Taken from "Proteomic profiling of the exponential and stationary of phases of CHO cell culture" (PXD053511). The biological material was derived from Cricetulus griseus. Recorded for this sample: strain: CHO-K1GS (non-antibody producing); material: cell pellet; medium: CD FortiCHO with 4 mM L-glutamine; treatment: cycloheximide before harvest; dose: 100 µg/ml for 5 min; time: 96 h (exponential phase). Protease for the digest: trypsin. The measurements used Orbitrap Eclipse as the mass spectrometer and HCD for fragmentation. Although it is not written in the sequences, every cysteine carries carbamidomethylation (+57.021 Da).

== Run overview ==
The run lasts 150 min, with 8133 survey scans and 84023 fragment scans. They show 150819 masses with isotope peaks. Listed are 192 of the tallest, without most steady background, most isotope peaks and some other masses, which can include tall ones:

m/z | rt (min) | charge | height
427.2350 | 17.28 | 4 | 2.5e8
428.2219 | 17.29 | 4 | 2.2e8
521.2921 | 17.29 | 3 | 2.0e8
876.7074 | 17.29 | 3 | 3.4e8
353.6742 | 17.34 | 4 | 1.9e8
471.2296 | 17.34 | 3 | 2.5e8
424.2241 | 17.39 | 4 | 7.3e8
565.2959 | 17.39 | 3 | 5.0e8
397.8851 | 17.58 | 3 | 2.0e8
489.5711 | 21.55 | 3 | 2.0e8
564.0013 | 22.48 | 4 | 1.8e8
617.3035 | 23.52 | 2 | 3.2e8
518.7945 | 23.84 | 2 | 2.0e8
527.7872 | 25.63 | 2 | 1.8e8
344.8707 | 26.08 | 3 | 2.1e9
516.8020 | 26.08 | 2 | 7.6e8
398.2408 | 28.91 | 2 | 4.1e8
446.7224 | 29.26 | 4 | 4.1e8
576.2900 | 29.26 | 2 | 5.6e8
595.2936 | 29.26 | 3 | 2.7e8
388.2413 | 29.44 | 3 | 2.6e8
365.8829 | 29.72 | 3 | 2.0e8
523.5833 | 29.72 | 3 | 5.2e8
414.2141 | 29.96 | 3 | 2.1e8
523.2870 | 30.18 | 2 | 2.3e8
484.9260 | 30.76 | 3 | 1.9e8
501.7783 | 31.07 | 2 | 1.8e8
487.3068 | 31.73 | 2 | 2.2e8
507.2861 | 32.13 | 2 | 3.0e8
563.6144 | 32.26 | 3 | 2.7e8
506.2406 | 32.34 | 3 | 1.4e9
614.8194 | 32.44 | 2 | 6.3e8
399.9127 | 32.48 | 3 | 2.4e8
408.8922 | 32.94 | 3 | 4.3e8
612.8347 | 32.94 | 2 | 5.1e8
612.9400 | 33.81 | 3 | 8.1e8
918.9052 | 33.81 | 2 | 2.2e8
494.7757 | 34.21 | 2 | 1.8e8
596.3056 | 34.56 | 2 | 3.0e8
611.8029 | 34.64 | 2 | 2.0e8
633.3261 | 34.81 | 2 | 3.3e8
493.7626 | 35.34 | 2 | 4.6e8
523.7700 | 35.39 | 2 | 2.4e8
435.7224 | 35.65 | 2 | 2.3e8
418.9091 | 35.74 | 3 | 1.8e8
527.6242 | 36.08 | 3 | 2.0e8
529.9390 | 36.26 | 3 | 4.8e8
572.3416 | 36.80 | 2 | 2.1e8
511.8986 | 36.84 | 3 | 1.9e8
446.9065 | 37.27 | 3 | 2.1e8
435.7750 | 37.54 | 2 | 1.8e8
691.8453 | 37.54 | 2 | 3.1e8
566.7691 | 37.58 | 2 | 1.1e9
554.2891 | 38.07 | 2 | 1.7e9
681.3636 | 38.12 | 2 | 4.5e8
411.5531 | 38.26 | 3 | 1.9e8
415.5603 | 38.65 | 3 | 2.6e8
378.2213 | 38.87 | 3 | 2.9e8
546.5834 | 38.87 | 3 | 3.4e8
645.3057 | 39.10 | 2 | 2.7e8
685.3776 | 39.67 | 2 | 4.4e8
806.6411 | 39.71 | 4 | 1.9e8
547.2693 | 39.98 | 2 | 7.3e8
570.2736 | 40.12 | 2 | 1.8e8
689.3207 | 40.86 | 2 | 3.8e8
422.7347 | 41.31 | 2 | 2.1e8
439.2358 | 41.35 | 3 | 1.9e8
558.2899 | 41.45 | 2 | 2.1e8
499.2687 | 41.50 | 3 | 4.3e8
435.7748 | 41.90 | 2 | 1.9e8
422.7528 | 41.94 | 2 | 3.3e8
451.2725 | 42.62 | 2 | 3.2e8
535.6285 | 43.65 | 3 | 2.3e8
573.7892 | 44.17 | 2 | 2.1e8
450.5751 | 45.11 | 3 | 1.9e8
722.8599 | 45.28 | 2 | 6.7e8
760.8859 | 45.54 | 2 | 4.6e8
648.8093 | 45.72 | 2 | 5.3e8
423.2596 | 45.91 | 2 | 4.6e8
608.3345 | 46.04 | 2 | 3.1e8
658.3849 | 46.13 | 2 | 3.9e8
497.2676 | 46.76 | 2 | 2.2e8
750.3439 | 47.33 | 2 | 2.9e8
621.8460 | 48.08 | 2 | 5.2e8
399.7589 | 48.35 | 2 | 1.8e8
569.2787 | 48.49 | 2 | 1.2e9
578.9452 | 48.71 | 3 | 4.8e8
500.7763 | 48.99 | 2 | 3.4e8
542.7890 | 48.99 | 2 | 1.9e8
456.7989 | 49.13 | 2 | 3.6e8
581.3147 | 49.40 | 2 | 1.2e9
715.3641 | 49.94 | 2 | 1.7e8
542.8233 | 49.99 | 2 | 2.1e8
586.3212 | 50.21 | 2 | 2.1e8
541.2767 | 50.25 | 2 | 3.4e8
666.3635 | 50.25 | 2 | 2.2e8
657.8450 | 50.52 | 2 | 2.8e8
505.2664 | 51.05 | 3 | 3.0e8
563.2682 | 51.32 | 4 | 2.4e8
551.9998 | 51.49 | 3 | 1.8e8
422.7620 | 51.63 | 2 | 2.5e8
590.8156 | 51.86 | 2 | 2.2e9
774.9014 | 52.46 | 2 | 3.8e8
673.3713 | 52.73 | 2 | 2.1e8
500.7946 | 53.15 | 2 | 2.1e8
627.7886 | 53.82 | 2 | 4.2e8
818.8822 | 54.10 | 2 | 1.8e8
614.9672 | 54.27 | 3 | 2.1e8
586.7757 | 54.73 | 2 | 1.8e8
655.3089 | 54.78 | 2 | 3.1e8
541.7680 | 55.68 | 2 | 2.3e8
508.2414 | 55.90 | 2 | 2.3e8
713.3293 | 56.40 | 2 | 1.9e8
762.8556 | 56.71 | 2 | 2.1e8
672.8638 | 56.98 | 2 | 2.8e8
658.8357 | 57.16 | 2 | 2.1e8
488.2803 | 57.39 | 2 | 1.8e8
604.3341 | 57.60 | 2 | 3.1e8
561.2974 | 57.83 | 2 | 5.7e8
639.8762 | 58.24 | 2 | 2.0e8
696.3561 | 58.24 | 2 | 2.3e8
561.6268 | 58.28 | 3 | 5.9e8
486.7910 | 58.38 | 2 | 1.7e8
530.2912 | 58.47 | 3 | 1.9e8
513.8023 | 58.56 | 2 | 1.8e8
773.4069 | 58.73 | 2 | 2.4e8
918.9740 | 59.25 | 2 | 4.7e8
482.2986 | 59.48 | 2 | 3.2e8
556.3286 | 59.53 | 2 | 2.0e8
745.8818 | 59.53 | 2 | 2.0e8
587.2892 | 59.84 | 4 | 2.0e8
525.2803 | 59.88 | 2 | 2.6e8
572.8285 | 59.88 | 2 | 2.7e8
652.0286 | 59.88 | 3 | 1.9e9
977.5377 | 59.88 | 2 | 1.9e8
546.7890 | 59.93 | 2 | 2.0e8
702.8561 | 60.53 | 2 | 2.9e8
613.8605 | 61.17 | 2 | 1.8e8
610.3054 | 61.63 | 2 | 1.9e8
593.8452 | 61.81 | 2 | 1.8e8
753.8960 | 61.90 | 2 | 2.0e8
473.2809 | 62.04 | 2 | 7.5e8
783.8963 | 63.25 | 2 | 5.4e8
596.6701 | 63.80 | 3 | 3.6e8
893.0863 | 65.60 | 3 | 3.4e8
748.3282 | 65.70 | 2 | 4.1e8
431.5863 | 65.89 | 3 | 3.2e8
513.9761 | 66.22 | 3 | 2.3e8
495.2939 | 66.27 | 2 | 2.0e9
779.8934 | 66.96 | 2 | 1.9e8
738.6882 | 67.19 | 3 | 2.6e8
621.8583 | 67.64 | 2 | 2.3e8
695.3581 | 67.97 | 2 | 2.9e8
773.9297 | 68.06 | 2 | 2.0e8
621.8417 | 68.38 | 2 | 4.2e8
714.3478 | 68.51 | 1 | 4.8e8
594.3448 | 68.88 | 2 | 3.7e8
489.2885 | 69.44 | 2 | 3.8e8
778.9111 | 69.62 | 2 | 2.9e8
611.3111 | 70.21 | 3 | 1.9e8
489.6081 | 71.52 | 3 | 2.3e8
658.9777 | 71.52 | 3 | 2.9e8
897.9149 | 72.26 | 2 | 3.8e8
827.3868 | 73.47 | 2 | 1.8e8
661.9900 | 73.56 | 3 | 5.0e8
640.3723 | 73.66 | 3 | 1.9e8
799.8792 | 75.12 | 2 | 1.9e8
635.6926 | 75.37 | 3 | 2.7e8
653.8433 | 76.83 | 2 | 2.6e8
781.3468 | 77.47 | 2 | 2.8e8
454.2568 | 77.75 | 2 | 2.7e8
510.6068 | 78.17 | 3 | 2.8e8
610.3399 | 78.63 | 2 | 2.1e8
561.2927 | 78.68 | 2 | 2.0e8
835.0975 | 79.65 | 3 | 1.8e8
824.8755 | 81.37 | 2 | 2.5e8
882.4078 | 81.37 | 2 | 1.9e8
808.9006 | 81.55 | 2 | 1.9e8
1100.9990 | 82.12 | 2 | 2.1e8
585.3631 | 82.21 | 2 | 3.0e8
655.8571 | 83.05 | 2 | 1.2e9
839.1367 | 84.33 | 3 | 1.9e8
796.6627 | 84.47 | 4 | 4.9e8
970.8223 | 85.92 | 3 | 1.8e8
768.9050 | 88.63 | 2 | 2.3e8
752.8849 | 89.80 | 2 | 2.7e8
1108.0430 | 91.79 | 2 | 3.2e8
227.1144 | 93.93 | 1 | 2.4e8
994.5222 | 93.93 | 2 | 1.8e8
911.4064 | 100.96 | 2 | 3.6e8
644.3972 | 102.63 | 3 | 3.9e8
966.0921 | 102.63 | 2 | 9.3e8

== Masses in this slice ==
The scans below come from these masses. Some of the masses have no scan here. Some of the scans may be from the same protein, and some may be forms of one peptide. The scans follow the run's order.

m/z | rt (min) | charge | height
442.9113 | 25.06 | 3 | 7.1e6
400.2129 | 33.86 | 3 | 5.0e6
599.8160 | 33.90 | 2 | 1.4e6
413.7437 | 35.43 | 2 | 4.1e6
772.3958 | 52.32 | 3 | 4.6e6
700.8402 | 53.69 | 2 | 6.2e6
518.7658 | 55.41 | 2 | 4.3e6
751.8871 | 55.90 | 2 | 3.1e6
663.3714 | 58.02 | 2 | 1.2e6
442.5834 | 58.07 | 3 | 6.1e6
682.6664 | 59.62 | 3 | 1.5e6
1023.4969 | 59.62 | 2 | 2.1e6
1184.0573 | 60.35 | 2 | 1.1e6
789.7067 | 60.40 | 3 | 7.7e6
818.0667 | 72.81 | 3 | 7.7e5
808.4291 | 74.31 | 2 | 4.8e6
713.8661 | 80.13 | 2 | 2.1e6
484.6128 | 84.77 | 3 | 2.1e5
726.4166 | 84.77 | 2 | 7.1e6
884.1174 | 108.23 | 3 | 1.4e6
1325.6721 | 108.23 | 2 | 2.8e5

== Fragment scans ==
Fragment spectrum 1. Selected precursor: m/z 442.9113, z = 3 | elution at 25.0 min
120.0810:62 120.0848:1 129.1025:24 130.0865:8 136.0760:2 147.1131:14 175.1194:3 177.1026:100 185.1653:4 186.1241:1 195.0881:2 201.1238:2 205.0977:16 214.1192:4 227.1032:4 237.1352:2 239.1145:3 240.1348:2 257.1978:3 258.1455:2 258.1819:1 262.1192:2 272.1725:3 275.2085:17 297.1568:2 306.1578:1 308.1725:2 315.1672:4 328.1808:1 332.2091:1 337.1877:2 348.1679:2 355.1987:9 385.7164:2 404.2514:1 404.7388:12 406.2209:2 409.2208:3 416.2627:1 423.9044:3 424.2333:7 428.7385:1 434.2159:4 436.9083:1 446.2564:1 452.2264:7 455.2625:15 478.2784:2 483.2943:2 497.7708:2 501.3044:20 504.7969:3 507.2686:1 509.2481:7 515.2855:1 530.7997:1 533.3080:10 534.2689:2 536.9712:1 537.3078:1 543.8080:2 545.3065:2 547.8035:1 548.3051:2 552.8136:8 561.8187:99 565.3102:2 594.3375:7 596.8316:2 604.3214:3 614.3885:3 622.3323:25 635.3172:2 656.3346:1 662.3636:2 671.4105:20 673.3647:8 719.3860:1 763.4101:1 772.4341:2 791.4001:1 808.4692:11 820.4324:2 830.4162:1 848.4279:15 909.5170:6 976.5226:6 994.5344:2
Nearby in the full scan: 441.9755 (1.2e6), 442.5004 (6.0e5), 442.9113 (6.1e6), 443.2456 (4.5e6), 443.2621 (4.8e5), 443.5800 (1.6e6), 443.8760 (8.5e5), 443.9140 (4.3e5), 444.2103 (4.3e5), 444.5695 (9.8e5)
Assigned peaks: 147.1131 y1; 275.2085 y2; 404.2514 y3; 501.3044 y4; 614.3885 y5; 671.4105 y6; 808.4692 y7; 404.7388 y7++; 909.5170 y8; 455.2625 y8++; 504.7969 y9++; 533.3080 y10++; 561.8187 y11++; 423.9044 y12+++; 205.0977 b2; 262.1192 b3; 129.1025 y1-H2O; 130.0865 y1-NH3; 257.1978 y2-H2O; 258.1819 y2-NH3; 483.2943 y4-H2O; 446.2564 y8-H2O++; 552.8136 y11-H2O++; 348.1679 b8-H2O++; 177.1026 a2; 436.9083 precursor-H2O+++; 195.0881 internal HG; 201.1238 internal VT; 214.1192 internal GGV; 227.1032 internal PE; 239.1145 internal TH; 240.1348 internal EK-H2O; 258.1455 internal EK; 308.1725 internal HGL; 315.1672 internal GGVT; 337.1877 internal PEK-H2O; 355.1987 internal PEK; 409.2208 internal THGL; 120.0810 imm(F)
Leading candidate: GFGGVTHGLPEKK - 99%
From: Very long-chain specific acyl-CoA dehydrogenase, mitochondrial (Acadvl, G3GYA2)

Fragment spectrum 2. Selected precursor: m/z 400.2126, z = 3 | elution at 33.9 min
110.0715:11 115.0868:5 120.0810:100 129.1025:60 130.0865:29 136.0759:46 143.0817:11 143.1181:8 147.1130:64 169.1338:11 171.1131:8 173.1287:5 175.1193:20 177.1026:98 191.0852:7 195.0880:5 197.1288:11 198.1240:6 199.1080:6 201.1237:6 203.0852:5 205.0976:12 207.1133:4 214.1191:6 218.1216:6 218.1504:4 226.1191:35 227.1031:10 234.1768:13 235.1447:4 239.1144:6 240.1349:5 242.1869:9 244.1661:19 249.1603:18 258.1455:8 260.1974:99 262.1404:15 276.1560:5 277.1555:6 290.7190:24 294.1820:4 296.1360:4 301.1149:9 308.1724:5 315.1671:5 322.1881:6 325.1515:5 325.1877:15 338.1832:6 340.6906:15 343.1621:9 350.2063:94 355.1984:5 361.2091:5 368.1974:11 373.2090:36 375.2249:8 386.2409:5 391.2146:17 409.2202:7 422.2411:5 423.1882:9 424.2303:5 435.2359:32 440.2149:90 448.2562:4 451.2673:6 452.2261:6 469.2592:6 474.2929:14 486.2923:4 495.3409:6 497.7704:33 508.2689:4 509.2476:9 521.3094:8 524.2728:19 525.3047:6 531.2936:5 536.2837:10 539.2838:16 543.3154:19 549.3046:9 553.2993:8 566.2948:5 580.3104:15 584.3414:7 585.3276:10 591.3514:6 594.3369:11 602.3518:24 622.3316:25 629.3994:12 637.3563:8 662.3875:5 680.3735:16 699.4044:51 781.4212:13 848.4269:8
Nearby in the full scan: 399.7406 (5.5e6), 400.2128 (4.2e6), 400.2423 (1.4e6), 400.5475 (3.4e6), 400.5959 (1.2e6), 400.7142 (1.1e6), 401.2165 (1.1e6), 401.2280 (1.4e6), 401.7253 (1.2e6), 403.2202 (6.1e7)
Relative to scan 1, this peptide measures about 128.10 Da lighter. The peaks in common include scan 1's b2 and y1. Shifted by that mass: that scan's y3 to 276.1560 (y2 here), y4 to 373.2090 (y3 here), y5 to 486.2923 (y4 here), y6 to 543.3154 (y5 here), y7 to 680.3735 (y6 here).
Assigned peaks: 147.1130 y1; 276.1560 y2; 373.2090 y3; 486.2923 y4; 543.3154 y5; 680.3735 y6; 340.6906 y6++; 781.4212 y7; 391.2146 y7++; 469.2592 y9++; 497.7704 y10++; 205.0976 b2; 129.1025 y1-H2O; 130.0865 y1-NH3; 258.1455 y2-H2O; 355.1984 y3-H2O; 525.3047 y5-H2O; 177.1026 a2; 214.1191 internal GGV; 296.1360 internal THG; 308.1724 internal HGL; 315.1671 internal GGVT; 338.1832 internal VTH; 409.2202 internal THGL; 110.0715 imm(H); 120.0810 imm(F)
Leading candidate: GFGGVTHGLPEK - 99%
From: Very long-chain specific acyl-CoA dehydrogenase, mitochondrial (Acadvl, G3GYA2)
Looks chimeric with: VPQVDIK, charge 2, m/z 399.74; its peaks: 197.1288 b2; 260.1974 y2; 325.1877 b3; 375.2249 y3; 474.2929 y4; 539.2838 b5; 602.3518 y5; 699.4044 y6

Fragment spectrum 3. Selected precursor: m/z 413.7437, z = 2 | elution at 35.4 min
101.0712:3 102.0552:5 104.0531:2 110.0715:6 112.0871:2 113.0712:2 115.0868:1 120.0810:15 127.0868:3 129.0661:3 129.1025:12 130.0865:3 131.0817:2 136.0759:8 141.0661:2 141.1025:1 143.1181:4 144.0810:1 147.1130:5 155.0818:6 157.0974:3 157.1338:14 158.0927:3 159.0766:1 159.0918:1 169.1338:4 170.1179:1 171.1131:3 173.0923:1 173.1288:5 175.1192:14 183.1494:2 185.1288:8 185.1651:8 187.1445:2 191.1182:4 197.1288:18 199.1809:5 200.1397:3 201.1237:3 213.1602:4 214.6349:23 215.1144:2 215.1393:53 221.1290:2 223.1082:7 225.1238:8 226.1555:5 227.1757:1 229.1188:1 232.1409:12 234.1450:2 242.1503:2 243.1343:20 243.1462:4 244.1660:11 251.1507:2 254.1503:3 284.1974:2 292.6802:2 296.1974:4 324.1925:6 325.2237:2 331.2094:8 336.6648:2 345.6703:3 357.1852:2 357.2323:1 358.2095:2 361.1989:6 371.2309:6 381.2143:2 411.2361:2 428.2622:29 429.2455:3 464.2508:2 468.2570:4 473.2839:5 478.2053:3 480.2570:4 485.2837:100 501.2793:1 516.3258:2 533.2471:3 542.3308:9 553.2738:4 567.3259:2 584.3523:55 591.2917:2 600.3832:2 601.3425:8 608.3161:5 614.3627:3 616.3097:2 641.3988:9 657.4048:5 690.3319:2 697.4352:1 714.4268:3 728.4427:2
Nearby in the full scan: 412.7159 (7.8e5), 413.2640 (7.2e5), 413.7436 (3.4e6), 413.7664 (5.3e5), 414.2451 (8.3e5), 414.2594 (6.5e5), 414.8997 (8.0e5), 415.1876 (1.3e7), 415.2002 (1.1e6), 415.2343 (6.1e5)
Assigned peaks: 175.1192 y1; 232.1409 y2; 331.2094 y3; 428.2622 y4; 214.6349 y4++; 485.2837 y5; 243.1462 y5++; 584.3523 y6; 292.6802 y6++; 697.4352 y7; 243.1343 b2; 158.0927 y1-NH3; 215.1144 y2-NH3; 411.2361 y4-NH3; 468.2570 y5-NH3; 567.3259 y6-NH3; 225.1238 b2-H2O; 324.1925 b3-H2O; 381.2143 b4-H2O; 102.0552 a1; 215.1393 a2; 127.0868 internal GP-CO; 129.1025 internal VG-CO; 155.0818 internal GP; 157.0974 internal VG; 169.1338 internal PV-CO; 185.1651 internal LV-CO; 197.1288 internal PV; 213.1602 internal LV; 254.1503 internal VGP; 112.0871 imm(R-NH3)
Leading candidate: ELVGPVGR - 99%
From: Very long-chain specific acyl-CoA dehydrogenase, mitochondrial (Acadvl, G3GYA2)

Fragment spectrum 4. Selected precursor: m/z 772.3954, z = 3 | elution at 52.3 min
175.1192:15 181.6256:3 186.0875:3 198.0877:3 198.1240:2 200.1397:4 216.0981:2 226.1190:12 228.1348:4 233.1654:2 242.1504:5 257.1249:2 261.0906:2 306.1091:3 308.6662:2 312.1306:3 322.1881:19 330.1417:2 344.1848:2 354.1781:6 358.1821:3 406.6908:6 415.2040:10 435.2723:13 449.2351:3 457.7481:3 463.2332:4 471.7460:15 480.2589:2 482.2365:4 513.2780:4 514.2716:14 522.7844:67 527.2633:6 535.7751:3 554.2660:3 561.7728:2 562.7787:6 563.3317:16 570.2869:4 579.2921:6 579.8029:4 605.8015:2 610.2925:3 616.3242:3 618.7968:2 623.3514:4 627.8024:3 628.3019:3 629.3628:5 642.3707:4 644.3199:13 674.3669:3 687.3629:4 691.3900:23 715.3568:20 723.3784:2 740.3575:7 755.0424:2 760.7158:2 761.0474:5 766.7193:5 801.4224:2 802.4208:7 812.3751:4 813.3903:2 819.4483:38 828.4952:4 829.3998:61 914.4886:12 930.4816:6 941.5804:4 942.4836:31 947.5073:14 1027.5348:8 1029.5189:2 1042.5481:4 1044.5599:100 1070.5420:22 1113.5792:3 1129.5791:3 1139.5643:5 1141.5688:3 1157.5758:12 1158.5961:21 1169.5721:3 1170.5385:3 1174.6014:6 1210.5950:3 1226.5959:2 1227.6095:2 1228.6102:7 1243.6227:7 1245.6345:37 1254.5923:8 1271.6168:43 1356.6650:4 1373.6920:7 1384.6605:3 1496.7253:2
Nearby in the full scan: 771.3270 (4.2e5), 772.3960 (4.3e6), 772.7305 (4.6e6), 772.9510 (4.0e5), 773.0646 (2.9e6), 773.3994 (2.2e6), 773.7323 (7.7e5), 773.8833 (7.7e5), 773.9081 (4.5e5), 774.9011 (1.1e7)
Assigned peaks: 175.1192 y1; 322.1881 y2; 435.2723 y3; 563.3317 y4; 691.3900 y5; 819.4483 y6; 947.5073 y7; 1044.5599 y8; 522.7844 y8++; 1158.5961 y9; 579.8029 y9++; 1245.6345 y10; 1373.6920 y11; 513.2780 b4; 644.3199 b5; 715.3568 b6; 358.1821 b6++; 829.3998 b7; 415.2040 b7++; 942.4836 b8; 471.7460 b8++; 1070.5420 b9; 535.7751 b9++; 1157.5758 b10; 579.2921 b10++; 1271.6168 b11; 1496.7253 b13; 674.3669 y5-NH3; 802.4208 y6-NH3; 930.4816 y7-NH3; 1027.5348 y8-NH3; 514.2716 y8-NH3++; 1141.5688 y9-NH3; 1228.6102 y10-NH3; 1356.6650 y11-NH3; 812.3751 b7-NH3; 406.6908 b7-NH3++; 463.2332 b8-NH3++; 527.2633 b9-NH3++; 1139.5643 b10-H2O; 570.2869 b10-H2O++; 1254.5923 b11-NH3; 627.8024 b11-NH3++; 740.3575 b13-NH3++; 616.3242 a5; 687.3629 a6; 914.4886 a8; 1042.5481 a9; 1129.5791 a10; 1243.6227 a11; 766.7193 precursor-NH3+++; 186.0875 internal AN; 198.0877 internal QS-H2O; 198.1240 internal PQ-CO; 200.1397 internal NL-CO; 216.0981 internal QS; 226.1190 internal PQ; 228.1348 internal NL; 242.1504 internal LQ; 257.1249 internal QQ; 312.1306 internal QSN-H2O; 330.1417 internal QSN; 354.1781 internal PQQ; 482.2365 internal PQQQ; 610.2925 internal PQQQQ; 723.3784 internal PQQQQL; 628.3019 b11-NH3++ iso1
Leading candidate: IRENMANLQSNPQQQQLFR - 99%
From: Very long-chain specific acyl-CoA dehydrogenase, mitochondrial (Acadvl, G3GYA2)

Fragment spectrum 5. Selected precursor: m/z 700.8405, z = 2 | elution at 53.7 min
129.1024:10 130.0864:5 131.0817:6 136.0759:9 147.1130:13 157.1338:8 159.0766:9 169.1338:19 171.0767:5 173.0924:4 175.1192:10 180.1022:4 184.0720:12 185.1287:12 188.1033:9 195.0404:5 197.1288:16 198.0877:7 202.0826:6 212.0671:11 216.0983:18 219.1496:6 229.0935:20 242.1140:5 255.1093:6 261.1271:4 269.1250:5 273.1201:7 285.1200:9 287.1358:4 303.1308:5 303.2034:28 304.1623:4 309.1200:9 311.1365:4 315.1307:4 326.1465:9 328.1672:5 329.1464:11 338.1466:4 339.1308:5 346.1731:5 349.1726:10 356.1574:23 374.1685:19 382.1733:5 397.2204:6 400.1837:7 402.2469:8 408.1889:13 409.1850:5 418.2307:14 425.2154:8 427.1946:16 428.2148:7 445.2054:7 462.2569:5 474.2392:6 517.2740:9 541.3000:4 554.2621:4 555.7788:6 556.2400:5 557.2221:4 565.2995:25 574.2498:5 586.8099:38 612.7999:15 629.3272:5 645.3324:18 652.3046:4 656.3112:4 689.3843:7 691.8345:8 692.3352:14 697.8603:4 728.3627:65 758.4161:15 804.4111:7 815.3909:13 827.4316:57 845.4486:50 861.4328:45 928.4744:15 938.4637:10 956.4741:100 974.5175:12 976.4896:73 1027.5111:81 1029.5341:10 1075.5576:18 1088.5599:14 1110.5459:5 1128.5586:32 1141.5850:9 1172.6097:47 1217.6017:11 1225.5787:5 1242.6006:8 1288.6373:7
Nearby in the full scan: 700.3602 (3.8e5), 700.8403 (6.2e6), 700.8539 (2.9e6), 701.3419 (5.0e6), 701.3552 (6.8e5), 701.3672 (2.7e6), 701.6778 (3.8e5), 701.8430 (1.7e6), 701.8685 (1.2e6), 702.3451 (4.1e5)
Assigned peaks: 147.1130 y1; 303.2034 y3; 418.2307 y4; 565.2995 y5; 728.3627 y6; 827.4316 y7; 956.4741 y8; 1027.5111 y9; 1128.5586 y10; 1242.6006 y11; 159.0766 b2; 273.1201 b3; 374.1685 b4; 445.2054 b5; 574.2498 b6; 129.1024 y1-H2O; 130.0864 y1-NH3; 938.4637 y8-H2O; 1110.5459 y10-H2O; 555.7788 y10-H2O++; 1225.5787 y11-NH3; 612.7999 y11-H2O++; 656.3112 y12-H2O++; 255.1093 b3-H2O; 356.1574 b4-H2O; 427.1946 b5-H2O; 556.2400 b6-H2O; 557.2221 b6-NH3; 131.0817 a2; 346.1731 a4; 691.8345 precursor-H2O++; 173.0924 internal TA; 184.0720 internal SN-H2O; 188.1033 internal NT-CO; 198.0877 internal NT-H2O; 202.0826 internal SN; 216.0983 internal NT; 269.1250 internal NTA-H2O; 285.1200 internal SNT-H2O; 287.1358 internal NTA; 303.1308 internal SNT; 136.0759 imm(Y); 692.3352 precursor-H2O++ iso1
Leading candidate: ASNTAEVYFDGVK - 99%
From: Very long-chain specific acyl-CoA dehydrogenase, mitochondrial (Acadvl, G3GYA2)
Looks chimeric with: NNPVMSLQDQVR, charge 2, m/z 700.85; its peaks: 175.1192 y1; 229.0935 b2; 326.1465 b3; 402.2469 y3; 425.2154 b4; 517.2740 y4; 645.3324 y5; 758.4161 y6; 845.4486 y7; 976.4896 y8; 1075.5576 y9; 1172.6097 y10

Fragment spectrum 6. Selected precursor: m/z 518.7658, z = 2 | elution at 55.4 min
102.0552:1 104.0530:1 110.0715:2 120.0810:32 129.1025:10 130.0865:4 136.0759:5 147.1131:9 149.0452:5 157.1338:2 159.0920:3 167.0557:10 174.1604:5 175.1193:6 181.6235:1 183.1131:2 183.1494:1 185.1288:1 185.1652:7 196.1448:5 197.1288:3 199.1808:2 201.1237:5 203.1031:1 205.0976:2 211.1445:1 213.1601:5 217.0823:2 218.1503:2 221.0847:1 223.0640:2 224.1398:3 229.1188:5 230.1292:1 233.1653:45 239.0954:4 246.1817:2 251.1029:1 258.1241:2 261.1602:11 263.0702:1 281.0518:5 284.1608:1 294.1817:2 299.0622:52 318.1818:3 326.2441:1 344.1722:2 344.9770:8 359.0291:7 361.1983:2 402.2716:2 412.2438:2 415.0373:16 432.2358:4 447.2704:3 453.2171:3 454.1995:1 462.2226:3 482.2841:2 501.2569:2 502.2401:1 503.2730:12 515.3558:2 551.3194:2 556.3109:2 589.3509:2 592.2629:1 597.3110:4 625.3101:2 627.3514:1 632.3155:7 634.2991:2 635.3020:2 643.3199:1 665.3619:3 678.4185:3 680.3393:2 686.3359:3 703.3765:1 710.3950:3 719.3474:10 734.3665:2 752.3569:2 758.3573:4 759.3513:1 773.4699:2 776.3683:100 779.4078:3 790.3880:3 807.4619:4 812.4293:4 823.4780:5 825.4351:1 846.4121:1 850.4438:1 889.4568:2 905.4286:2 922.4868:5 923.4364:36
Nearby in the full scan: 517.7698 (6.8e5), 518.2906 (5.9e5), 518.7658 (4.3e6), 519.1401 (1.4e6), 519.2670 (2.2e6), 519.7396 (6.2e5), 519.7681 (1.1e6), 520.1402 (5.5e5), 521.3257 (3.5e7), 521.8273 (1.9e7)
Assigned peaks: 175.1193 y1; 361.1983 y2; 432.2358 y3; 503.2730 y4; 632.3155 y5; 719.3474 y6; 776.3683 y7; 923.4364 y8; 462.2226 y8++; 261.1602 b2; 318.1818 b3; 344.1722 y2-NH3; 758.3573 y7-H2O; 905.4286 y8-H2O; 453.2171 y8-H2O++; 233.1653 a2; 205.0976 internal FG; 217.0823 internal SE; 230.1292 internal AW-CO; 258.1241 internal AW; 102.0552 imm(E); 120.0810 imm(F); 159.0920 imm(W)
Leading candidate: IFGSEAAWR - 99%
From: Very long-chain specific acyl-CoA dehydrogenase, mitochondrial (Acadvl, G3GYA2)
Looks chimeric with: LDEYIAIAK, charge 2, m/z 518.29; its peaks: 147.1131 y1; 218.1503 y2; 229.1188 b2; 402.2716 y4; 515.3558 y5; 678.4185 y6; 807.4619 y7; 922.4868 y8

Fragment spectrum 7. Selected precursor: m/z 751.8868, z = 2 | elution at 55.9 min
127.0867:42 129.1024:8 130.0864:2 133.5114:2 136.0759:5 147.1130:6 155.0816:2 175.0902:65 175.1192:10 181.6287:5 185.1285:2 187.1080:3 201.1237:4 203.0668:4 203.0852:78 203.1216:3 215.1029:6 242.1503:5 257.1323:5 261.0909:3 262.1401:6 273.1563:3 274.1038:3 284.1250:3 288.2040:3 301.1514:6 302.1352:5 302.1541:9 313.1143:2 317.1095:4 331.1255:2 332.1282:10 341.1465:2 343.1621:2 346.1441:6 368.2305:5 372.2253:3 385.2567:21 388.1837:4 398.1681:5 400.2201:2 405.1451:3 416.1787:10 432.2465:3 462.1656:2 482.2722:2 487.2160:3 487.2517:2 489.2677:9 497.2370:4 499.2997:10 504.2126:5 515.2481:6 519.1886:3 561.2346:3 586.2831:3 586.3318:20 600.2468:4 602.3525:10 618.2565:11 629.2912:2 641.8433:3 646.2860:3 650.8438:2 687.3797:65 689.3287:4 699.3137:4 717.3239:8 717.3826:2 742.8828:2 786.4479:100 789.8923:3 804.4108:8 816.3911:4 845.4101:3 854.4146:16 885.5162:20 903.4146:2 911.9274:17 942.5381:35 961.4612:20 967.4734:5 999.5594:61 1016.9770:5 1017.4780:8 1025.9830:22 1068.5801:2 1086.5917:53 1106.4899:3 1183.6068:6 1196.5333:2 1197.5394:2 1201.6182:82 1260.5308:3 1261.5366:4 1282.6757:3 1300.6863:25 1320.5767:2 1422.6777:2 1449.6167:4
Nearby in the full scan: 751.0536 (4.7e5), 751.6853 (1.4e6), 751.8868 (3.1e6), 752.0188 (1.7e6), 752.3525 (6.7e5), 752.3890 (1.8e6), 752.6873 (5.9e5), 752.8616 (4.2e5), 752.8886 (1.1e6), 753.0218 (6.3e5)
Assigned peaks: 175.1192 y1; 288.2040 y2; 385.2567 y3; 499.2997 y4; 586.3318 y5; 687.3797 y6; 786.4479 y7; 885.5162 y8; 942.5381 y9; 999.5594 y10; 1086.5917 y11; 1201.6182 y12; 1300.6863 y13; 650.8438 y13++; 203.0852 b2; 302.1541 b3; 504.2126 b5; 561.2346 b6; 618.2565 b7; 717.3239 b8; 816.3911 b9; 368.2305 y3-NH3; 482.2722 y4-NH3; 1068.5801 y11-H2O; 1183.6068 y12-H2O; 1282.6757 y13-H2O; 641.8433 y13-H2O++; 600.2468 b7-H2O; 699.3137 b8-H2O; 175.0902 a2; 689.3287 a8; 742.8828 precursor-H2O++; 187.1080 internal VD-CO; 201.1237 internal VT; 203.0668 internal DS; 215.1029 internal VD; 284.1250 internal VDS-H2O; 301.1514 internal SGGV; 302.1352 internal VDS; 317.1095 internal DSGG; 346.1441 internal MVD
Leading candidate: AMVDSGGVVTSNPLR - 99%
From: Very long-chain specific acyl-CoA dehydrogenase, mitochondrial (Acadvl, G3GYA2)
Looks chimeric with: AMEVDERPTEQYSDIGGLDK, charge 3, m/z 751.68; its peaks: 147.1130 y1; 262.1401 y2; 332.1282 b3; 432.2465 y4; 489.2677 y5; 602.3525 y6; 717.3826 y7; 804.4108 y8; 967.4734 y9; 1422.6777 y13

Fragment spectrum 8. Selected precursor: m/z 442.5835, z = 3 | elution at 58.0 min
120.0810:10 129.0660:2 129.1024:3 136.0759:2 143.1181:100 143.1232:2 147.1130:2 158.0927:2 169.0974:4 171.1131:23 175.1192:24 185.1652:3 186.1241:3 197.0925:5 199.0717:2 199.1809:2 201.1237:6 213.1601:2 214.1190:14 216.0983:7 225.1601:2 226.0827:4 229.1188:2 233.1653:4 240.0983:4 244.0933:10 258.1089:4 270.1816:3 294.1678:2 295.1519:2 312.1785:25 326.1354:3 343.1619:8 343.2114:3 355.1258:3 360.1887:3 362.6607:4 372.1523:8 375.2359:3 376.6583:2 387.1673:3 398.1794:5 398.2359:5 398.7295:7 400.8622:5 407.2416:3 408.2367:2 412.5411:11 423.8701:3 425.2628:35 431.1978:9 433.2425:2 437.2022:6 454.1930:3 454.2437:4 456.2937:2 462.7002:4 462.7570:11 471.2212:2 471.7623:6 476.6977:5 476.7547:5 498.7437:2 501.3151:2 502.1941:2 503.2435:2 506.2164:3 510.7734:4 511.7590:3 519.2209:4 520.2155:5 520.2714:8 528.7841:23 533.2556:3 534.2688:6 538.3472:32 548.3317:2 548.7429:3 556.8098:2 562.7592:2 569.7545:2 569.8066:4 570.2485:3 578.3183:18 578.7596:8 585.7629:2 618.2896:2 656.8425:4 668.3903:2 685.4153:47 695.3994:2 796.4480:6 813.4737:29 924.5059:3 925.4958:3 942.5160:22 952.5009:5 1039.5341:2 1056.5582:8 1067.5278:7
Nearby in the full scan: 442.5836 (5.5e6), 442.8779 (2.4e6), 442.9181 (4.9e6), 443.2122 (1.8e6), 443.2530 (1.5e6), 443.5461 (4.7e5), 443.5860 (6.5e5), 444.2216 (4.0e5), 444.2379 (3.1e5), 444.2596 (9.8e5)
Assigned peaks: 175.1192 y1; 312.1785 y2; 425.2628 y3; 538.3472 y4; 685.4153 y5; 343.2114 y5++; 813.4737 y6; 407.2416 y6++; 942.5160 y7; 471.7623 y7++; 1056.5582 y8; 528.7841 y8++; 578.3183 y9++; 171.1131 b2; 270.1816 b3; 158.0927 y1-NH3; 294.1678 y2-H2O; 295.1519 y2-NH3; 408.2367 y3-NH3; 668.3903 y5-NH3; 796.4480 y6-NH3; 398.7295 y6-NH3++; 924.5059 y7-H2O; 925.4958 y7-NH3; 462.7570 y7-H2O++; 1039.5341 y8-NH3; 520.2714 y8-NH3++; 569.8066 y9-NH3++; 143.1181 a2; 185.1652 internal IV-CO; 186.1241 internal VN-CO; 213.1601 internal IV; 214.1190 internal VN; 216.0983 internal NE-CO; 226.0827 internal NE-H2O; 240.0983 internal EQ-H2O; 244.0933 internal NE; 258.1089 internal EQ; 343.1619 internal VNE; 372.1523 internal NEQ; 471.2212 internal VNEQ; 519.2209 internal NEQF; 120.0810 imm(F)
Leading candidate: GIVNEQFLLHR - 99%
From: Very long-chain specific acyl-CoA dehydrogenase, mitochondrial (Acadvl, G3GYA2)

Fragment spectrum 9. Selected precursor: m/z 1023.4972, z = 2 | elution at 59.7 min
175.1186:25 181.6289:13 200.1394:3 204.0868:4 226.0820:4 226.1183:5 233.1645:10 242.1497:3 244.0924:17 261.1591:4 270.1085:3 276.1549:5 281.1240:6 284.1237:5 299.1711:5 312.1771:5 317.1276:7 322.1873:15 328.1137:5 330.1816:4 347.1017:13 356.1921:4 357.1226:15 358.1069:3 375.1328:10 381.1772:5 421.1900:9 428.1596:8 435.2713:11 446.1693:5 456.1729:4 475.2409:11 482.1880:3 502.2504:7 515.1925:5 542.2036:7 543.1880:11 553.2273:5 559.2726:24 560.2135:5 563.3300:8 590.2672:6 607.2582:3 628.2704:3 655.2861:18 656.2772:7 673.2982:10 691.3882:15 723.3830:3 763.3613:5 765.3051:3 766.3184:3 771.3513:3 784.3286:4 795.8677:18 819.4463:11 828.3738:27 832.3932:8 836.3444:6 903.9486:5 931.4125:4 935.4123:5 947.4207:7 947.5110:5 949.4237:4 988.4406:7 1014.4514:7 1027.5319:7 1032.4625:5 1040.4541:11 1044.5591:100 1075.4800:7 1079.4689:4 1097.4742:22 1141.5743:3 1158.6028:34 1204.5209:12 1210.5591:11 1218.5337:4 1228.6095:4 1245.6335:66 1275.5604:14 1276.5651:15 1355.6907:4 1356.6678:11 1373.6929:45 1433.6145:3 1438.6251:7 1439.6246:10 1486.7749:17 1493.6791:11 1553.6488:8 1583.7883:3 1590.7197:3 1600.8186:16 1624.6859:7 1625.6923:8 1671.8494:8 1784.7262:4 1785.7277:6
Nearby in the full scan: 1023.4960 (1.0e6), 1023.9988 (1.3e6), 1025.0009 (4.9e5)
Relative to scan 4, this peptide measures about 269.18 Da lighter. Shared peaks include that scan's y4, y5, y6, y7, y8, y9, y10 and y11. Moved by the same mass: scan 4's b4 to 244.0924 (b2 here), b5 to 375.1328 (b3 here), b6 to 446.1693 (b4 here), b7 to 560.2135 (b5 here), b8 to 673.2982 (b6 here).
Assigned peaks: 175.1186 y1; 322.1873 y2; 435.2713 y3; 563.3300 y4; 691.3882 y5; 819.4463 y6; 947.5110 y7; 1044.5591 y8; 1158.6028 y9; 1245.6335 y10; 1373.6929 y11; 1486.7749 y12; 1600.8186 y13; 1671.8494 y14; 244.0924 b2; 375.1328 b3; 446.1693 b4; 560.2135 b5; 673.2982 b6; 1027.5319 y8-NH3; 1141.5743 y9-NH3; 1228.6095 y10-NH3; 1355.6907 y11-H2O; 1356.6678 y11-NH3; 1583.7883 y13-NH3; 226.0820 b2-H2O; 357.1226 b3-H2O; 358.1069 b3-NH3; 428.1596 b4-H2O; 542.2036 b5-H2O; 543.1880 b5-NH3; 655.2861 b6-H2O; 656.2772 b6-NH3; 784.3286 b7-NH3; 226.1183 internal PQ; 233.1645 internal LF-CO; 242.1497 internal LQ; 261.1591 internal LF; 299.1711 internal ANL; 317.1276 internal NMA; 356.1921 internal NLQ; 723.3830 internal PQQQQL
Leading candidate: ENMANLQSNPQQQQLFR - 99%
From: Very long-chain specific acyl-CoA dehydrogenase, mitochondrial (Acadvl, G3GYA2)

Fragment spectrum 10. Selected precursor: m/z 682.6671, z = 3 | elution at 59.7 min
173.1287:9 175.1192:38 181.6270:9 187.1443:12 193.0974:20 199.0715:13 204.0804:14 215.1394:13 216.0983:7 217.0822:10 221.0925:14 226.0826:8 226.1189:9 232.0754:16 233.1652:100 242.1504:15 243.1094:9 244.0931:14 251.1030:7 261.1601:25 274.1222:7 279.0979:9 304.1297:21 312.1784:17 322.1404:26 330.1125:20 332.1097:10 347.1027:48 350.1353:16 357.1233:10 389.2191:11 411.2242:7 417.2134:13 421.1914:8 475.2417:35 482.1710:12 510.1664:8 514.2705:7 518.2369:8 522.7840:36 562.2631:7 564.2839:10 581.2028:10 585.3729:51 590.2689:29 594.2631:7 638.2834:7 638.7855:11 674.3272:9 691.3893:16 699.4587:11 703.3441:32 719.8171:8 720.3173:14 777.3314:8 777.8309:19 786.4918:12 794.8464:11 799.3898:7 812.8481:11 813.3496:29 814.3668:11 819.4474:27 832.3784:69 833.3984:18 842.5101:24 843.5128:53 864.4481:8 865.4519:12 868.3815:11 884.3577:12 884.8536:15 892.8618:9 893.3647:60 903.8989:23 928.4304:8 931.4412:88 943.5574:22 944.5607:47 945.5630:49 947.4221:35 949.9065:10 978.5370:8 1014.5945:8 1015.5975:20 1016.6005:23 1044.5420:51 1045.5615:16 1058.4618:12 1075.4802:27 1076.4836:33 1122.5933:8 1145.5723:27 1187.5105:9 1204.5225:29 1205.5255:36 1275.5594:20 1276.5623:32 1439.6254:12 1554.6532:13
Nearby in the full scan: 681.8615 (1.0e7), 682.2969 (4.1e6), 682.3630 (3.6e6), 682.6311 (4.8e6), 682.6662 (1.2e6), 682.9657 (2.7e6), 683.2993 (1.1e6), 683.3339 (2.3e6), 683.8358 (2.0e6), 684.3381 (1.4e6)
Same neutral mass as scan 9, at another charge and at about the same time. Shared peaks include scan 9's b2, y1, y5 and y6.
Assigned peaks: 175.1192 y1; 691.3893 y5; 819.4474 y6; 522.7840 y8++; 244.0931 b2; 514.2705 y8-NH3++; 226.0826 b2-H2O; 357.1233 b3-H2O; 216.0983 a2
Leading candidate: ENMANLQSNPQQQQLFR - 90%
From: Very long-chain specific acyl-CoA dehydrogenase, mitochondrial (Acadvl, G3GYA2)
Looks chimeric with: GYTLVEYETYK, charge 2, m/z 683.33; its peaks: 221.0925 b2; 322.1404 b3; 411.2242 y3; 832.3784 y6; 931.4412 y7; 1145.5723 y9

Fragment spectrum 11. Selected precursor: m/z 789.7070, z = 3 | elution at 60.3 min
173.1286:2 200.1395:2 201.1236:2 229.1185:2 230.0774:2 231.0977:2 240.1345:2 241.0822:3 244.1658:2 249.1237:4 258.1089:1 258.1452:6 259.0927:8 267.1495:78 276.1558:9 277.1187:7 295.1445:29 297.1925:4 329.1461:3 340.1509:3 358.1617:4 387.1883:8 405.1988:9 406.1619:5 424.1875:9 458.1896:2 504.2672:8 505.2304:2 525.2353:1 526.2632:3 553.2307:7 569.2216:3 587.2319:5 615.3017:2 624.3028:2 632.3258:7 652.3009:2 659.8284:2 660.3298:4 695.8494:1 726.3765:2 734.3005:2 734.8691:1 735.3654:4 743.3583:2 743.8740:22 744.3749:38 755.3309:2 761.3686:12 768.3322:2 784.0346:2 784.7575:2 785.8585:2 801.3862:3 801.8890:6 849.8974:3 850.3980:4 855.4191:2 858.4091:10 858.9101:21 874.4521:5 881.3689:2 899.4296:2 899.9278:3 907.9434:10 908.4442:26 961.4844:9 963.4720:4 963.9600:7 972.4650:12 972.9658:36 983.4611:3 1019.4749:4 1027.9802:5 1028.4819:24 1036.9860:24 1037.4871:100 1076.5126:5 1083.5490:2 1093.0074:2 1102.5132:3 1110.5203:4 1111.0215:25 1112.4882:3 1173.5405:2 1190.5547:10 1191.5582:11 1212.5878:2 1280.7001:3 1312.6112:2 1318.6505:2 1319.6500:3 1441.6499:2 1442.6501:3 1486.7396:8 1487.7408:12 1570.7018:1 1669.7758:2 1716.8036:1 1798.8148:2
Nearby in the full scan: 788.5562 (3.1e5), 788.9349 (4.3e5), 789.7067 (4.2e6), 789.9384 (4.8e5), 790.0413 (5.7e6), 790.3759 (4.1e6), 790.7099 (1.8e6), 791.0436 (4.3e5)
Assigned peaks: 276.1558 y2; 405.1988 y3; 504.2672 y4; 632.3258 y5; 761.3686 y6; 874.4521 y7; 961.4844 y8; 1076.5126 y9; 1190.5547 y10; 1318.6505 y11; 659.8284 y11++; 1486.7396 y13; 743.8740 y13++; 801.3862 y14++; 858.4091 y15++; 907.9434 y16++; 972.4650 y17++; 1036.9860 y18++; 1110.5203 y19++; 295.1445 b2; 424.1875 b3; 553.2307 b4; 652.3009 b5; 881.3689 b7; 258.1452 y2-H2O; 387.1883 y3-H2O; 615.3017 y5-NH3; 743.3583 y6-H2O; 734.8691 y13-H2O++; 735.3654 y13-NH3++; 849.8974 y15-NH3++; 899.4296 y16-NH3++; 963.9600 y17-NH3++; 1027.9802 y18-H2O++; 1028.4819 y18-NH3++; 267.1495 a2; 525.2353 a4; 624.3028 a5; 784.0346 precursor-NH3+++; 173.1286 internal SL-CO; 200.1395 internal AK; 201.1236 internal SL; 229.1185 internal EV; 230.0774 internal ND; 231.0977 internal EE-CO; 241.0822 internal EE-H2O; 249.1237 internal FE-CO; 258.1089 internal EQ; 259.0927 internal EE; 277.1187 internal FE; 297.1925 internal PAK; 329.1461 internal VND; 340.1509 internal EEV-H2O; 358.1617 internal EEV; 406.1619 internal FEE; 458.1896 internal EVND; 505.2304 internal FEEV; 526.2632 internal PAKND; 744.3749 y13++ iso1; 801.8890 y14++ iso1; 850.3980 y15-NH3++ iso1; 899.9278 y16-NH3++ iso1; 1191.5582 y10 iso1; 1319.6500 y11 iso1; 1487.7408 y13 iso1
Leading candidate: FFEEVNDPAKNDSLEQVEEK - 99%
From: Very long-chain specific acyl-CoA dehydrogenase, mitochondrial (Acadvl, G3GYA2)

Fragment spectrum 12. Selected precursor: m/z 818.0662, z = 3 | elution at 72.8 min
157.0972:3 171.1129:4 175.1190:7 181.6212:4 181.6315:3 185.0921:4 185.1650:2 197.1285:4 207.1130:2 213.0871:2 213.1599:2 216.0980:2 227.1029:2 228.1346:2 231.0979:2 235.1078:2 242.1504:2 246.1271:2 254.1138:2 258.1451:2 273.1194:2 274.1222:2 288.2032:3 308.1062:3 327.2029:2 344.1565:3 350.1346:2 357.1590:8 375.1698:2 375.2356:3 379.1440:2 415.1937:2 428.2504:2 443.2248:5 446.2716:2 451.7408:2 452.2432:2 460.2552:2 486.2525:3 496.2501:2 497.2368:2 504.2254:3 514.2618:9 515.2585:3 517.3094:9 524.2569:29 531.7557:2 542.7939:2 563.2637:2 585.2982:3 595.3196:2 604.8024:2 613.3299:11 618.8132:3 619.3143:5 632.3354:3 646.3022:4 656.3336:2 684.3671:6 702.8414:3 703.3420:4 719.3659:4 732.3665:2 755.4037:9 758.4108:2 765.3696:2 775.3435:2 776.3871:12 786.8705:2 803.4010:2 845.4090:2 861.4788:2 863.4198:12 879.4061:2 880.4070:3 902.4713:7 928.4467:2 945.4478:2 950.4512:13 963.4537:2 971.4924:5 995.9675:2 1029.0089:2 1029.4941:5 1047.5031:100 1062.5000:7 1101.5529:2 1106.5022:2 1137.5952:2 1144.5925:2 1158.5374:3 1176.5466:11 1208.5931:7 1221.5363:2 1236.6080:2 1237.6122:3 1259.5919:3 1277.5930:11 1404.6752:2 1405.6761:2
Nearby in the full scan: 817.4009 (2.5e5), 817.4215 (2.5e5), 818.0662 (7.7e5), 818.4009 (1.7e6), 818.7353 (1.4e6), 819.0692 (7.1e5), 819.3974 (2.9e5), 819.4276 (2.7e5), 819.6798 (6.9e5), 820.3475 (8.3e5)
Assigned peaks: 175.1190 y1; 288.2032 y2; 375.2356 y3; 446.2716 y4; 517.3094 y5; 632.3354 y6; 719.3659 y7; 776.3871 y8; 863.4198 y9; 950.4512 y10; 1047.5031 y11; 524.2569 y11++; 1176.5466 y12; 1277.5930 y13; 171.1129 b2; 258.1451 b3; 443.2248 b5; 514.2618 b6; 613.3299 b7; 684.3671 b8; 755.4037 b9; 902.4713 b10; 1062.5000 b11; 1405.6761 b14; 845.4090 y9-H2O; 1029.4941 y11-H2O; 1158.5374 y12-H2O; 496.2501 b6-H2O; 497.2368 b6-NH3; 595.3196 b7-H2O; 157.0972 internal PS-CO; 185.0921 internal PS; 213.0871 internal TE-H2O; 216.0980 internal ASG; 227.1029 internal EP; 231.0979 internal TE; 242.1504 internal AVA; 246.1271 internal CL-CO; 273.1194 internal SGQ; 274.1222 internal CL; 308.1062 internal FC; 344.1565 internal ASGQ; 357.1590 internal CLT-H2O; 375.1698 internal CLT; 379.1440 internal AFC
Leading candidate: VASGQAVAAFCLTEPSSGSDAASIR - 99%
From: Very long-chain specific acyl-CoA dehydrogenase, mitochondrial (Acadvl, G3GYA2)

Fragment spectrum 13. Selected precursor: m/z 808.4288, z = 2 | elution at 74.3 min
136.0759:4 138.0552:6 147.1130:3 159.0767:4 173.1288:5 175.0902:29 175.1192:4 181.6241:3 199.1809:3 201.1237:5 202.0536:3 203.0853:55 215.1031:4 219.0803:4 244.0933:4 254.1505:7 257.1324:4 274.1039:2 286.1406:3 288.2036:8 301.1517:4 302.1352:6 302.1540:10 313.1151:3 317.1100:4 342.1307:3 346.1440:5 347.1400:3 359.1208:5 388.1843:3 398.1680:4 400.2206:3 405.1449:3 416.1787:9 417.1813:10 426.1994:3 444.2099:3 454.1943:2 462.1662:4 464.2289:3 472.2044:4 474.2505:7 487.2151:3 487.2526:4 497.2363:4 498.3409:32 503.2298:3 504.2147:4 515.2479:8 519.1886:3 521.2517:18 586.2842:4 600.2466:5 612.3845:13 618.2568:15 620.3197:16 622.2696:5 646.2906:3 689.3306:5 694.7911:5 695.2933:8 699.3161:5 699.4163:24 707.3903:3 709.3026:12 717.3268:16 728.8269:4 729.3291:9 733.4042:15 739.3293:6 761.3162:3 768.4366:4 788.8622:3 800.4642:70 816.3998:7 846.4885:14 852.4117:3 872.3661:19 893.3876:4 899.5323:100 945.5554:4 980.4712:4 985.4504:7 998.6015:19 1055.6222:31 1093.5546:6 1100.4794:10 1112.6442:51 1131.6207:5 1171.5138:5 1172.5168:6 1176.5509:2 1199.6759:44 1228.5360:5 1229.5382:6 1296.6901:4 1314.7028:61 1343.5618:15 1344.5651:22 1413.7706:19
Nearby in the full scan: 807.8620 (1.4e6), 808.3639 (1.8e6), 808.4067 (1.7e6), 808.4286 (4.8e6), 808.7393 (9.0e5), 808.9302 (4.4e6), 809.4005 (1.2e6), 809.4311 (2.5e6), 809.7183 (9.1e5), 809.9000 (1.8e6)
Relative to scan 7, this peptide measures about 113.08 Da heavier. The peaks in common include that scan's b2, b3, b5, b7, b8 and b9. Shifted by that mass: that scan's y1 to 288.2036 (y2 here), y3 to 498.3409 (y4 here), y4 to 612.3845 (y5 here), y5 to 699.4163 (y6 here), y6 to 800.4642 (y7 here).
Assigned peaks: 288.2036 y2; 498.3409 y4; 612.3845 y5; 699.4163 y6; 800.4642 y7; 899.5323 y8; 998.6015 y9; 1055.6222 y10; 1112.6442 y11; 1199.6759 y12; 1314.7028 y13; 1413.7706 y14; 707.3903 y14++; 203.0853 b2; 302.1540 b3; 417.1813 b4; 504.2147 b5; 618.2568 b7; 717.3268 b8; 816.3998 b9; 1296.6901 y13-H2O; 600.2466 b7-H2O; 699.3161 b8-H2O; 175.0902 a2; 689.3306 a8; 173.1288 internal VT-CO; 201.1237 internal VT; 215.1031 internal VD; 301.1517 internal SGGV; 302.1352 internal VDS; 317.1100 internal DSGG; 346.1440 internal MVD
Leading candidate: AMVDSGGVVTSNPLRI - 99%
From: Very long-chain specific acyl-CoA dehydrogenase, mitochondrial (Acadvl, G3GYA2)

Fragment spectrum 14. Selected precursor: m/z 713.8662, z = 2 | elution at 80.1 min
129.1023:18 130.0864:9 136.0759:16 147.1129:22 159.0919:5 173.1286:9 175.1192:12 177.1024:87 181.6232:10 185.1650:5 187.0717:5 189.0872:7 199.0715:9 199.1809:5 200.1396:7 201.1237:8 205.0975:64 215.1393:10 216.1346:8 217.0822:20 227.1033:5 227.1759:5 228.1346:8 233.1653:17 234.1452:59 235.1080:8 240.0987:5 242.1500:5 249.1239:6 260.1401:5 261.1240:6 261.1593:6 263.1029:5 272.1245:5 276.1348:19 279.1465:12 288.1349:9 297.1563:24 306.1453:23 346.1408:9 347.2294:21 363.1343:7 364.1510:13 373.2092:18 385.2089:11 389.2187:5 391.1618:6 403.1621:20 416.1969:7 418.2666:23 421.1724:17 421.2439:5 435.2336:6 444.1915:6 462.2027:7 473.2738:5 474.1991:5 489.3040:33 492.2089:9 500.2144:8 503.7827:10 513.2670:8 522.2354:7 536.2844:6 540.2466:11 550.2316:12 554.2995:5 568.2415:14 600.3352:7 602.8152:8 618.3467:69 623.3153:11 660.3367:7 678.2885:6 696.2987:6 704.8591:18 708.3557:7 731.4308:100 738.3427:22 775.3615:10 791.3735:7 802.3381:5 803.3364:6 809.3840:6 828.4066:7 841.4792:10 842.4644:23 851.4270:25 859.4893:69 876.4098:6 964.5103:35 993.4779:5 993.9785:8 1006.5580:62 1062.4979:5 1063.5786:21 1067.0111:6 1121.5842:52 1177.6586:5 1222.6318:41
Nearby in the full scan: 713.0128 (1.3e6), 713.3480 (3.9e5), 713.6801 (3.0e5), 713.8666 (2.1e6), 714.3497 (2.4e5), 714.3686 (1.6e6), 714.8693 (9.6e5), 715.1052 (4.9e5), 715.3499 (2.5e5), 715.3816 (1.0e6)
Assigned peaks: 147.1129 y1; 234.1452 y2; 347.2294 y3; 418.2666 y4; 489.3040 y5; 618.3467 y6; 731.4308 y7; 859.4893 y8; 1006.5580 y9; 503.7827 y9++; 1121.5842 y10; 1222.6318 y11; 205.0975 b2; 306.1453 b3; 421.1724 b4; 568.2415 b5; 696.2987 b6; 809.3840 b7; 129.1023 y1-H2O; 130.0864 y1-NH3; 216.1346 y2-H2O; 600.3352 y6-H2O; 841.4792 y8-H2O; 842.4644 y8-NH3; 421.2439 y8-H2O++; 602.8152 y11-H2O++; 288.1349 b3-H2O; 403.1621 b4-H2O; 550.2316 b5-H2O; 678.2885 b6-H2O; 791.3735 b7-H2O; 1062.4979 b10-H2O; 177.1024 a2; 540.2466 a5; 704.8591 precursor-H2O++; 173.1286 internal IS-CO; 189.0872 internal TD-CO; 199.0715 internal TD-H2O; 201.1237 internal IS; 217.0822 internal TD; 235.1080 internal DF-CO; 242.1500 internal QI; 249.1239 internal FT; 263.1029 internal DF; 272.1245 internal EAA; 276.1348 internal FQ; 346.1408 internal FTD-H2O; 364.1510 internal FTD; 385.2089 internal IEAA; 389.2187 internal FQI; 391.1618 internal DFQ; 492.2089 internal TDFQ
Leading candidate: GFTDFQIEAAISK - 99%
From: Very long-chain specific acyl-CoA dehydrogenase, mitochondrial (Acadvl, G3GYA2)

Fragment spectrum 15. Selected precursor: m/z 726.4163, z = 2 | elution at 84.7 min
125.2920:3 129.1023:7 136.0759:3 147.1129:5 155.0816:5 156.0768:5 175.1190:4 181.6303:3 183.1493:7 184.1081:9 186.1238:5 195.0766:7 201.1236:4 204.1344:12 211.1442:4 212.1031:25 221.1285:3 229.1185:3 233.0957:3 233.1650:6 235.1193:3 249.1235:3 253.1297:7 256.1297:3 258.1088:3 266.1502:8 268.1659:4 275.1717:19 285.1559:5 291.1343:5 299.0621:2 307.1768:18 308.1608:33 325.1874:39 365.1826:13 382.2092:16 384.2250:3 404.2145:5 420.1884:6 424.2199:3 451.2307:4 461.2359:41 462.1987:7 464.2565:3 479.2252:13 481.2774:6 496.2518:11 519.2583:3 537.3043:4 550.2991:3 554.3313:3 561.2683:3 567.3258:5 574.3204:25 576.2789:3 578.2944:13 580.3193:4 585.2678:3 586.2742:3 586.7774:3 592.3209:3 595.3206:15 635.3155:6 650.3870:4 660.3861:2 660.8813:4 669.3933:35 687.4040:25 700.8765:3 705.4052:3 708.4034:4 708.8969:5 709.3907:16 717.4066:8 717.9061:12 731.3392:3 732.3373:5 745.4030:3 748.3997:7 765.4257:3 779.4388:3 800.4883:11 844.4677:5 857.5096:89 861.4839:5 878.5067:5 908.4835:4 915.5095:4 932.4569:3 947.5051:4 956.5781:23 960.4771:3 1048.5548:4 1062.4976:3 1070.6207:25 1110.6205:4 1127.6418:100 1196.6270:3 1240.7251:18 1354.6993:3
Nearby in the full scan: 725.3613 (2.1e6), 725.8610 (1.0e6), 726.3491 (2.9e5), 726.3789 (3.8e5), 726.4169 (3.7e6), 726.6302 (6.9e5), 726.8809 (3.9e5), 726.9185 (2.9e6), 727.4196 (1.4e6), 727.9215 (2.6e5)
Assigned peaks: 147.1129 y1; 204.1344 y2; 275.1717 y3; 404.2145 y4; 461.2359 y5; 574.3204 y6; 687.4040 y7; 800.4883 y8; 857.5096 y9; 956.5781 y10; 1070.6207 y11; 1127.6418 y12; 1240.7251 y13; 669.3933 y14++; 212.1031 b2; 325.1874 b3; 382.2092 b4; 496.2518 b5; 595.3206 b6; 765.4257 b8; 878.5067 b9; 129.1023 y1-H2O; 186.1238 y2-H2O; 1110.6205 y12-NH3; 660.3861 y14-H2O++; 660.8813 y14-NH3++; 195.0766 b2-NH3; 307.1768 b3-H2O; 308.1608 b3-NH3; 365.1826 b4-NH3; 479.2252 b5-NH3; 578.2944 b6-NH3; 635.3155 b7-NH3; 748.3997 b8-NH3; 861.4839 b9-NH3; 184.1081 a2; 567.3258 a6; 717.4066 precursor-H2O++; 717.9061 precursor-NH3++; 183.1493 internal PL-CO; 211.1442 internal PL; 258.1088 internal GEA; 268.1659 internal PLG; 285.1559 internal LGN; 384.2250 internal LGNV; 481.2774 internal PLGNV
Leading candidate: NPLGNVGLLIGEAGK - 99%
From: Very long-chain specific acyl-CoA dehydrogenase, mitochondrial (Acadvl, G3GYA2)

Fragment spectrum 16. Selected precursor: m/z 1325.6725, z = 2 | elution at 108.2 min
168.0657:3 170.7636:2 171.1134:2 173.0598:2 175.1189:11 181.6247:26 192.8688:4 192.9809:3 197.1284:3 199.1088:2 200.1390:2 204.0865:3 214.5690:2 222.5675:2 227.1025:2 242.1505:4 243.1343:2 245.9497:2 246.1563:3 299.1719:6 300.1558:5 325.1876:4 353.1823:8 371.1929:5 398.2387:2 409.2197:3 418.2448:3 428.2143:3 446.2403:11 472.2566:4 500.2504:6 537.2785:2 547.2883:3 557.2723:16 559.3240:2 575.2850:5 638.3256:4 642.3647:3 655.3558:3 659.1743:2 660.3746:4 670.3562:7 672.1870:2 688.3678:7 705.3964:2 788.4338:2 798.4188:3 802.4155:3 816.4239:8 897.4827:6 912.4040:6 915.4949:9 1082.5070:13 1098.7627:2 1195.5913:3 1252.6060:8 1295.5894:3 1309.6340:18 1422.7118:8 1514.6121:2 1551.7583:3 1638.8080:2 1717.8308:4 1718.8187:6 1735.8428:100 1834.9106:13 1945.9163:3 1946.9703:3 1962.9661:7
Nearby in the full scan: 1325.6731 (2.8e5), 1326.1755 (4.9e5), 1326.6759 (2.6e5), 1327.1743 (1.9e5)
Assigned peaks: 175.1189 y1; 246.1563 y2; 409.2197 y3; 537.2785 y4; 638.3256 y5; 912.4040 y7; 1082.5070 y9; 1195.5913 y10; 1252.6060 y11; 1309.6340 y12; 1422.7118 y13; 1551.7583 y14; 1735.8428 y16; 1834.9106 y17; 1962.9661 y18; 243.1343 b2; 300.1558 b3; 371.1929 b4; 575.2850 b6; 688.3678 b7; 816.4239 b8; 915.4949 b9; 1717.8308 y16-H2O; 1718.8187 y16-NH3; 353.1823 b4-H2O; 500.2504 b5-H2O; 557.2723 b6-H2O; 670.3562 b7-H2O; 798.4188 b8-H2O; 897.4827 b9-H2O; 547.2883 a6; 660.3746 a7; 788.4338 a8; 171.1134 internal LG; 197.1284 internal VP; 242.1505 internal LQ; 299.1719 internal GLQ; 325.1876 internal QVP; 398.2387 internal GLQV; 446.2403 internal FGLQ
Leading candidate: ELGAFGLQVPSELGGLGLCNTQYAR - 99%
From: Very long-chain specific acyl-CoA dehydrogenase, mitochondrial (Acadvl, G3GYA2)

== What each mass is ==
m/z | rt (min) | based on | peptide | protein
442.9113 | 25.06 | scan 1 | GFGGVTHGLPEKK | Acadvl
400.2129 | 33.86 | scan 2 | GFGGVTHGLPEK | Acadvl
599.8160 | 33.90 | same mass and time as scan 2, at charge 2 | GFGGVTHGLPEK | Acadvl
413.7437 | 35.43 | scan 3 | ELVGPVGR | Acadvl
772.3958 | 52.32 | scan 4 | IRENMANLQSNPQQQQLFR | Acadvl
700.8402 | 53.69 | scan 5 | ASNTAEVYFDGVK | Acadvl
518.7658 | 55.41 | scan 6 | IFGSEAAWR | Acadvl
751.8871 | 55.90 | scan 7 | AMVDSGGVVTSNPLR | Acadvl
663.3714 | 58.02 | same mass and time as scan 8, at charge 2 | GIVNEQFLLHR | Acadvl
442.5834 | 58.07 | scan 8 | GIVNEQFLLHR | Acadvl
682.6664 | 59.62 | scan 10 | ENMANLQSNPQQQQLFR | Acadvl
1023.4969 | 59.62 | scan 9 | ENMANLQSNPQQQQLFR | Acadvl
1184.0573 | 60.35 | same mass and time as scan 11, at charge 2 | FFEEVNDPAKNDSLEQVEEK | Acadvl
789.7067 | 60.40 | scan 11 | FFEEVNDPAKNDSLEQVEEK | Acadvl
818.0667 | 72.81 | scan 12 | VASGQAVAAFCLTEPSSGSDAASIR | Acadvl
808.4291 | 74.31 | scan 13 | AMVDSGGVVTSNPLRI | Acadvl
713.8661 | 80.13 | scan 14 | GFTDFQIEAAISK | Acadvl
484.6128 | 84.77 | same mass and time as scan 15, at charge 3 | NPLGNVGLLIGEAGK | Acadvl
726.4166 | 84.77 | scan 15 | NPLGNVGLLIGEAGK | Acadvl
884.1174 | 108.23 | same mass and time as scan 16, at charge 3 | ELGAFGLQVPSELGGLGLCNTQYAR | Acadvl
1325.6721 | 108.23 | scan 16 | ELGAFGLQVPSELGGLGLCNTQYAR | Acadvl

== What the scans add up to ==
- Scans 1, 2, 3, 4, 5, 6, 7, 8, 9, 10, 11, 12, 13, 14, 15 and 16: 15 peptides of Very long-chain specific acyl-CoA dehydrogenase, mitochondrial (Acadvl, G3GYA2). These scans cover residues 101-128, 135-159, 202-226, 284-296, 301-313, 404-425, 490-504, 554-564, 611-629 and 637-652 of its 652 residues.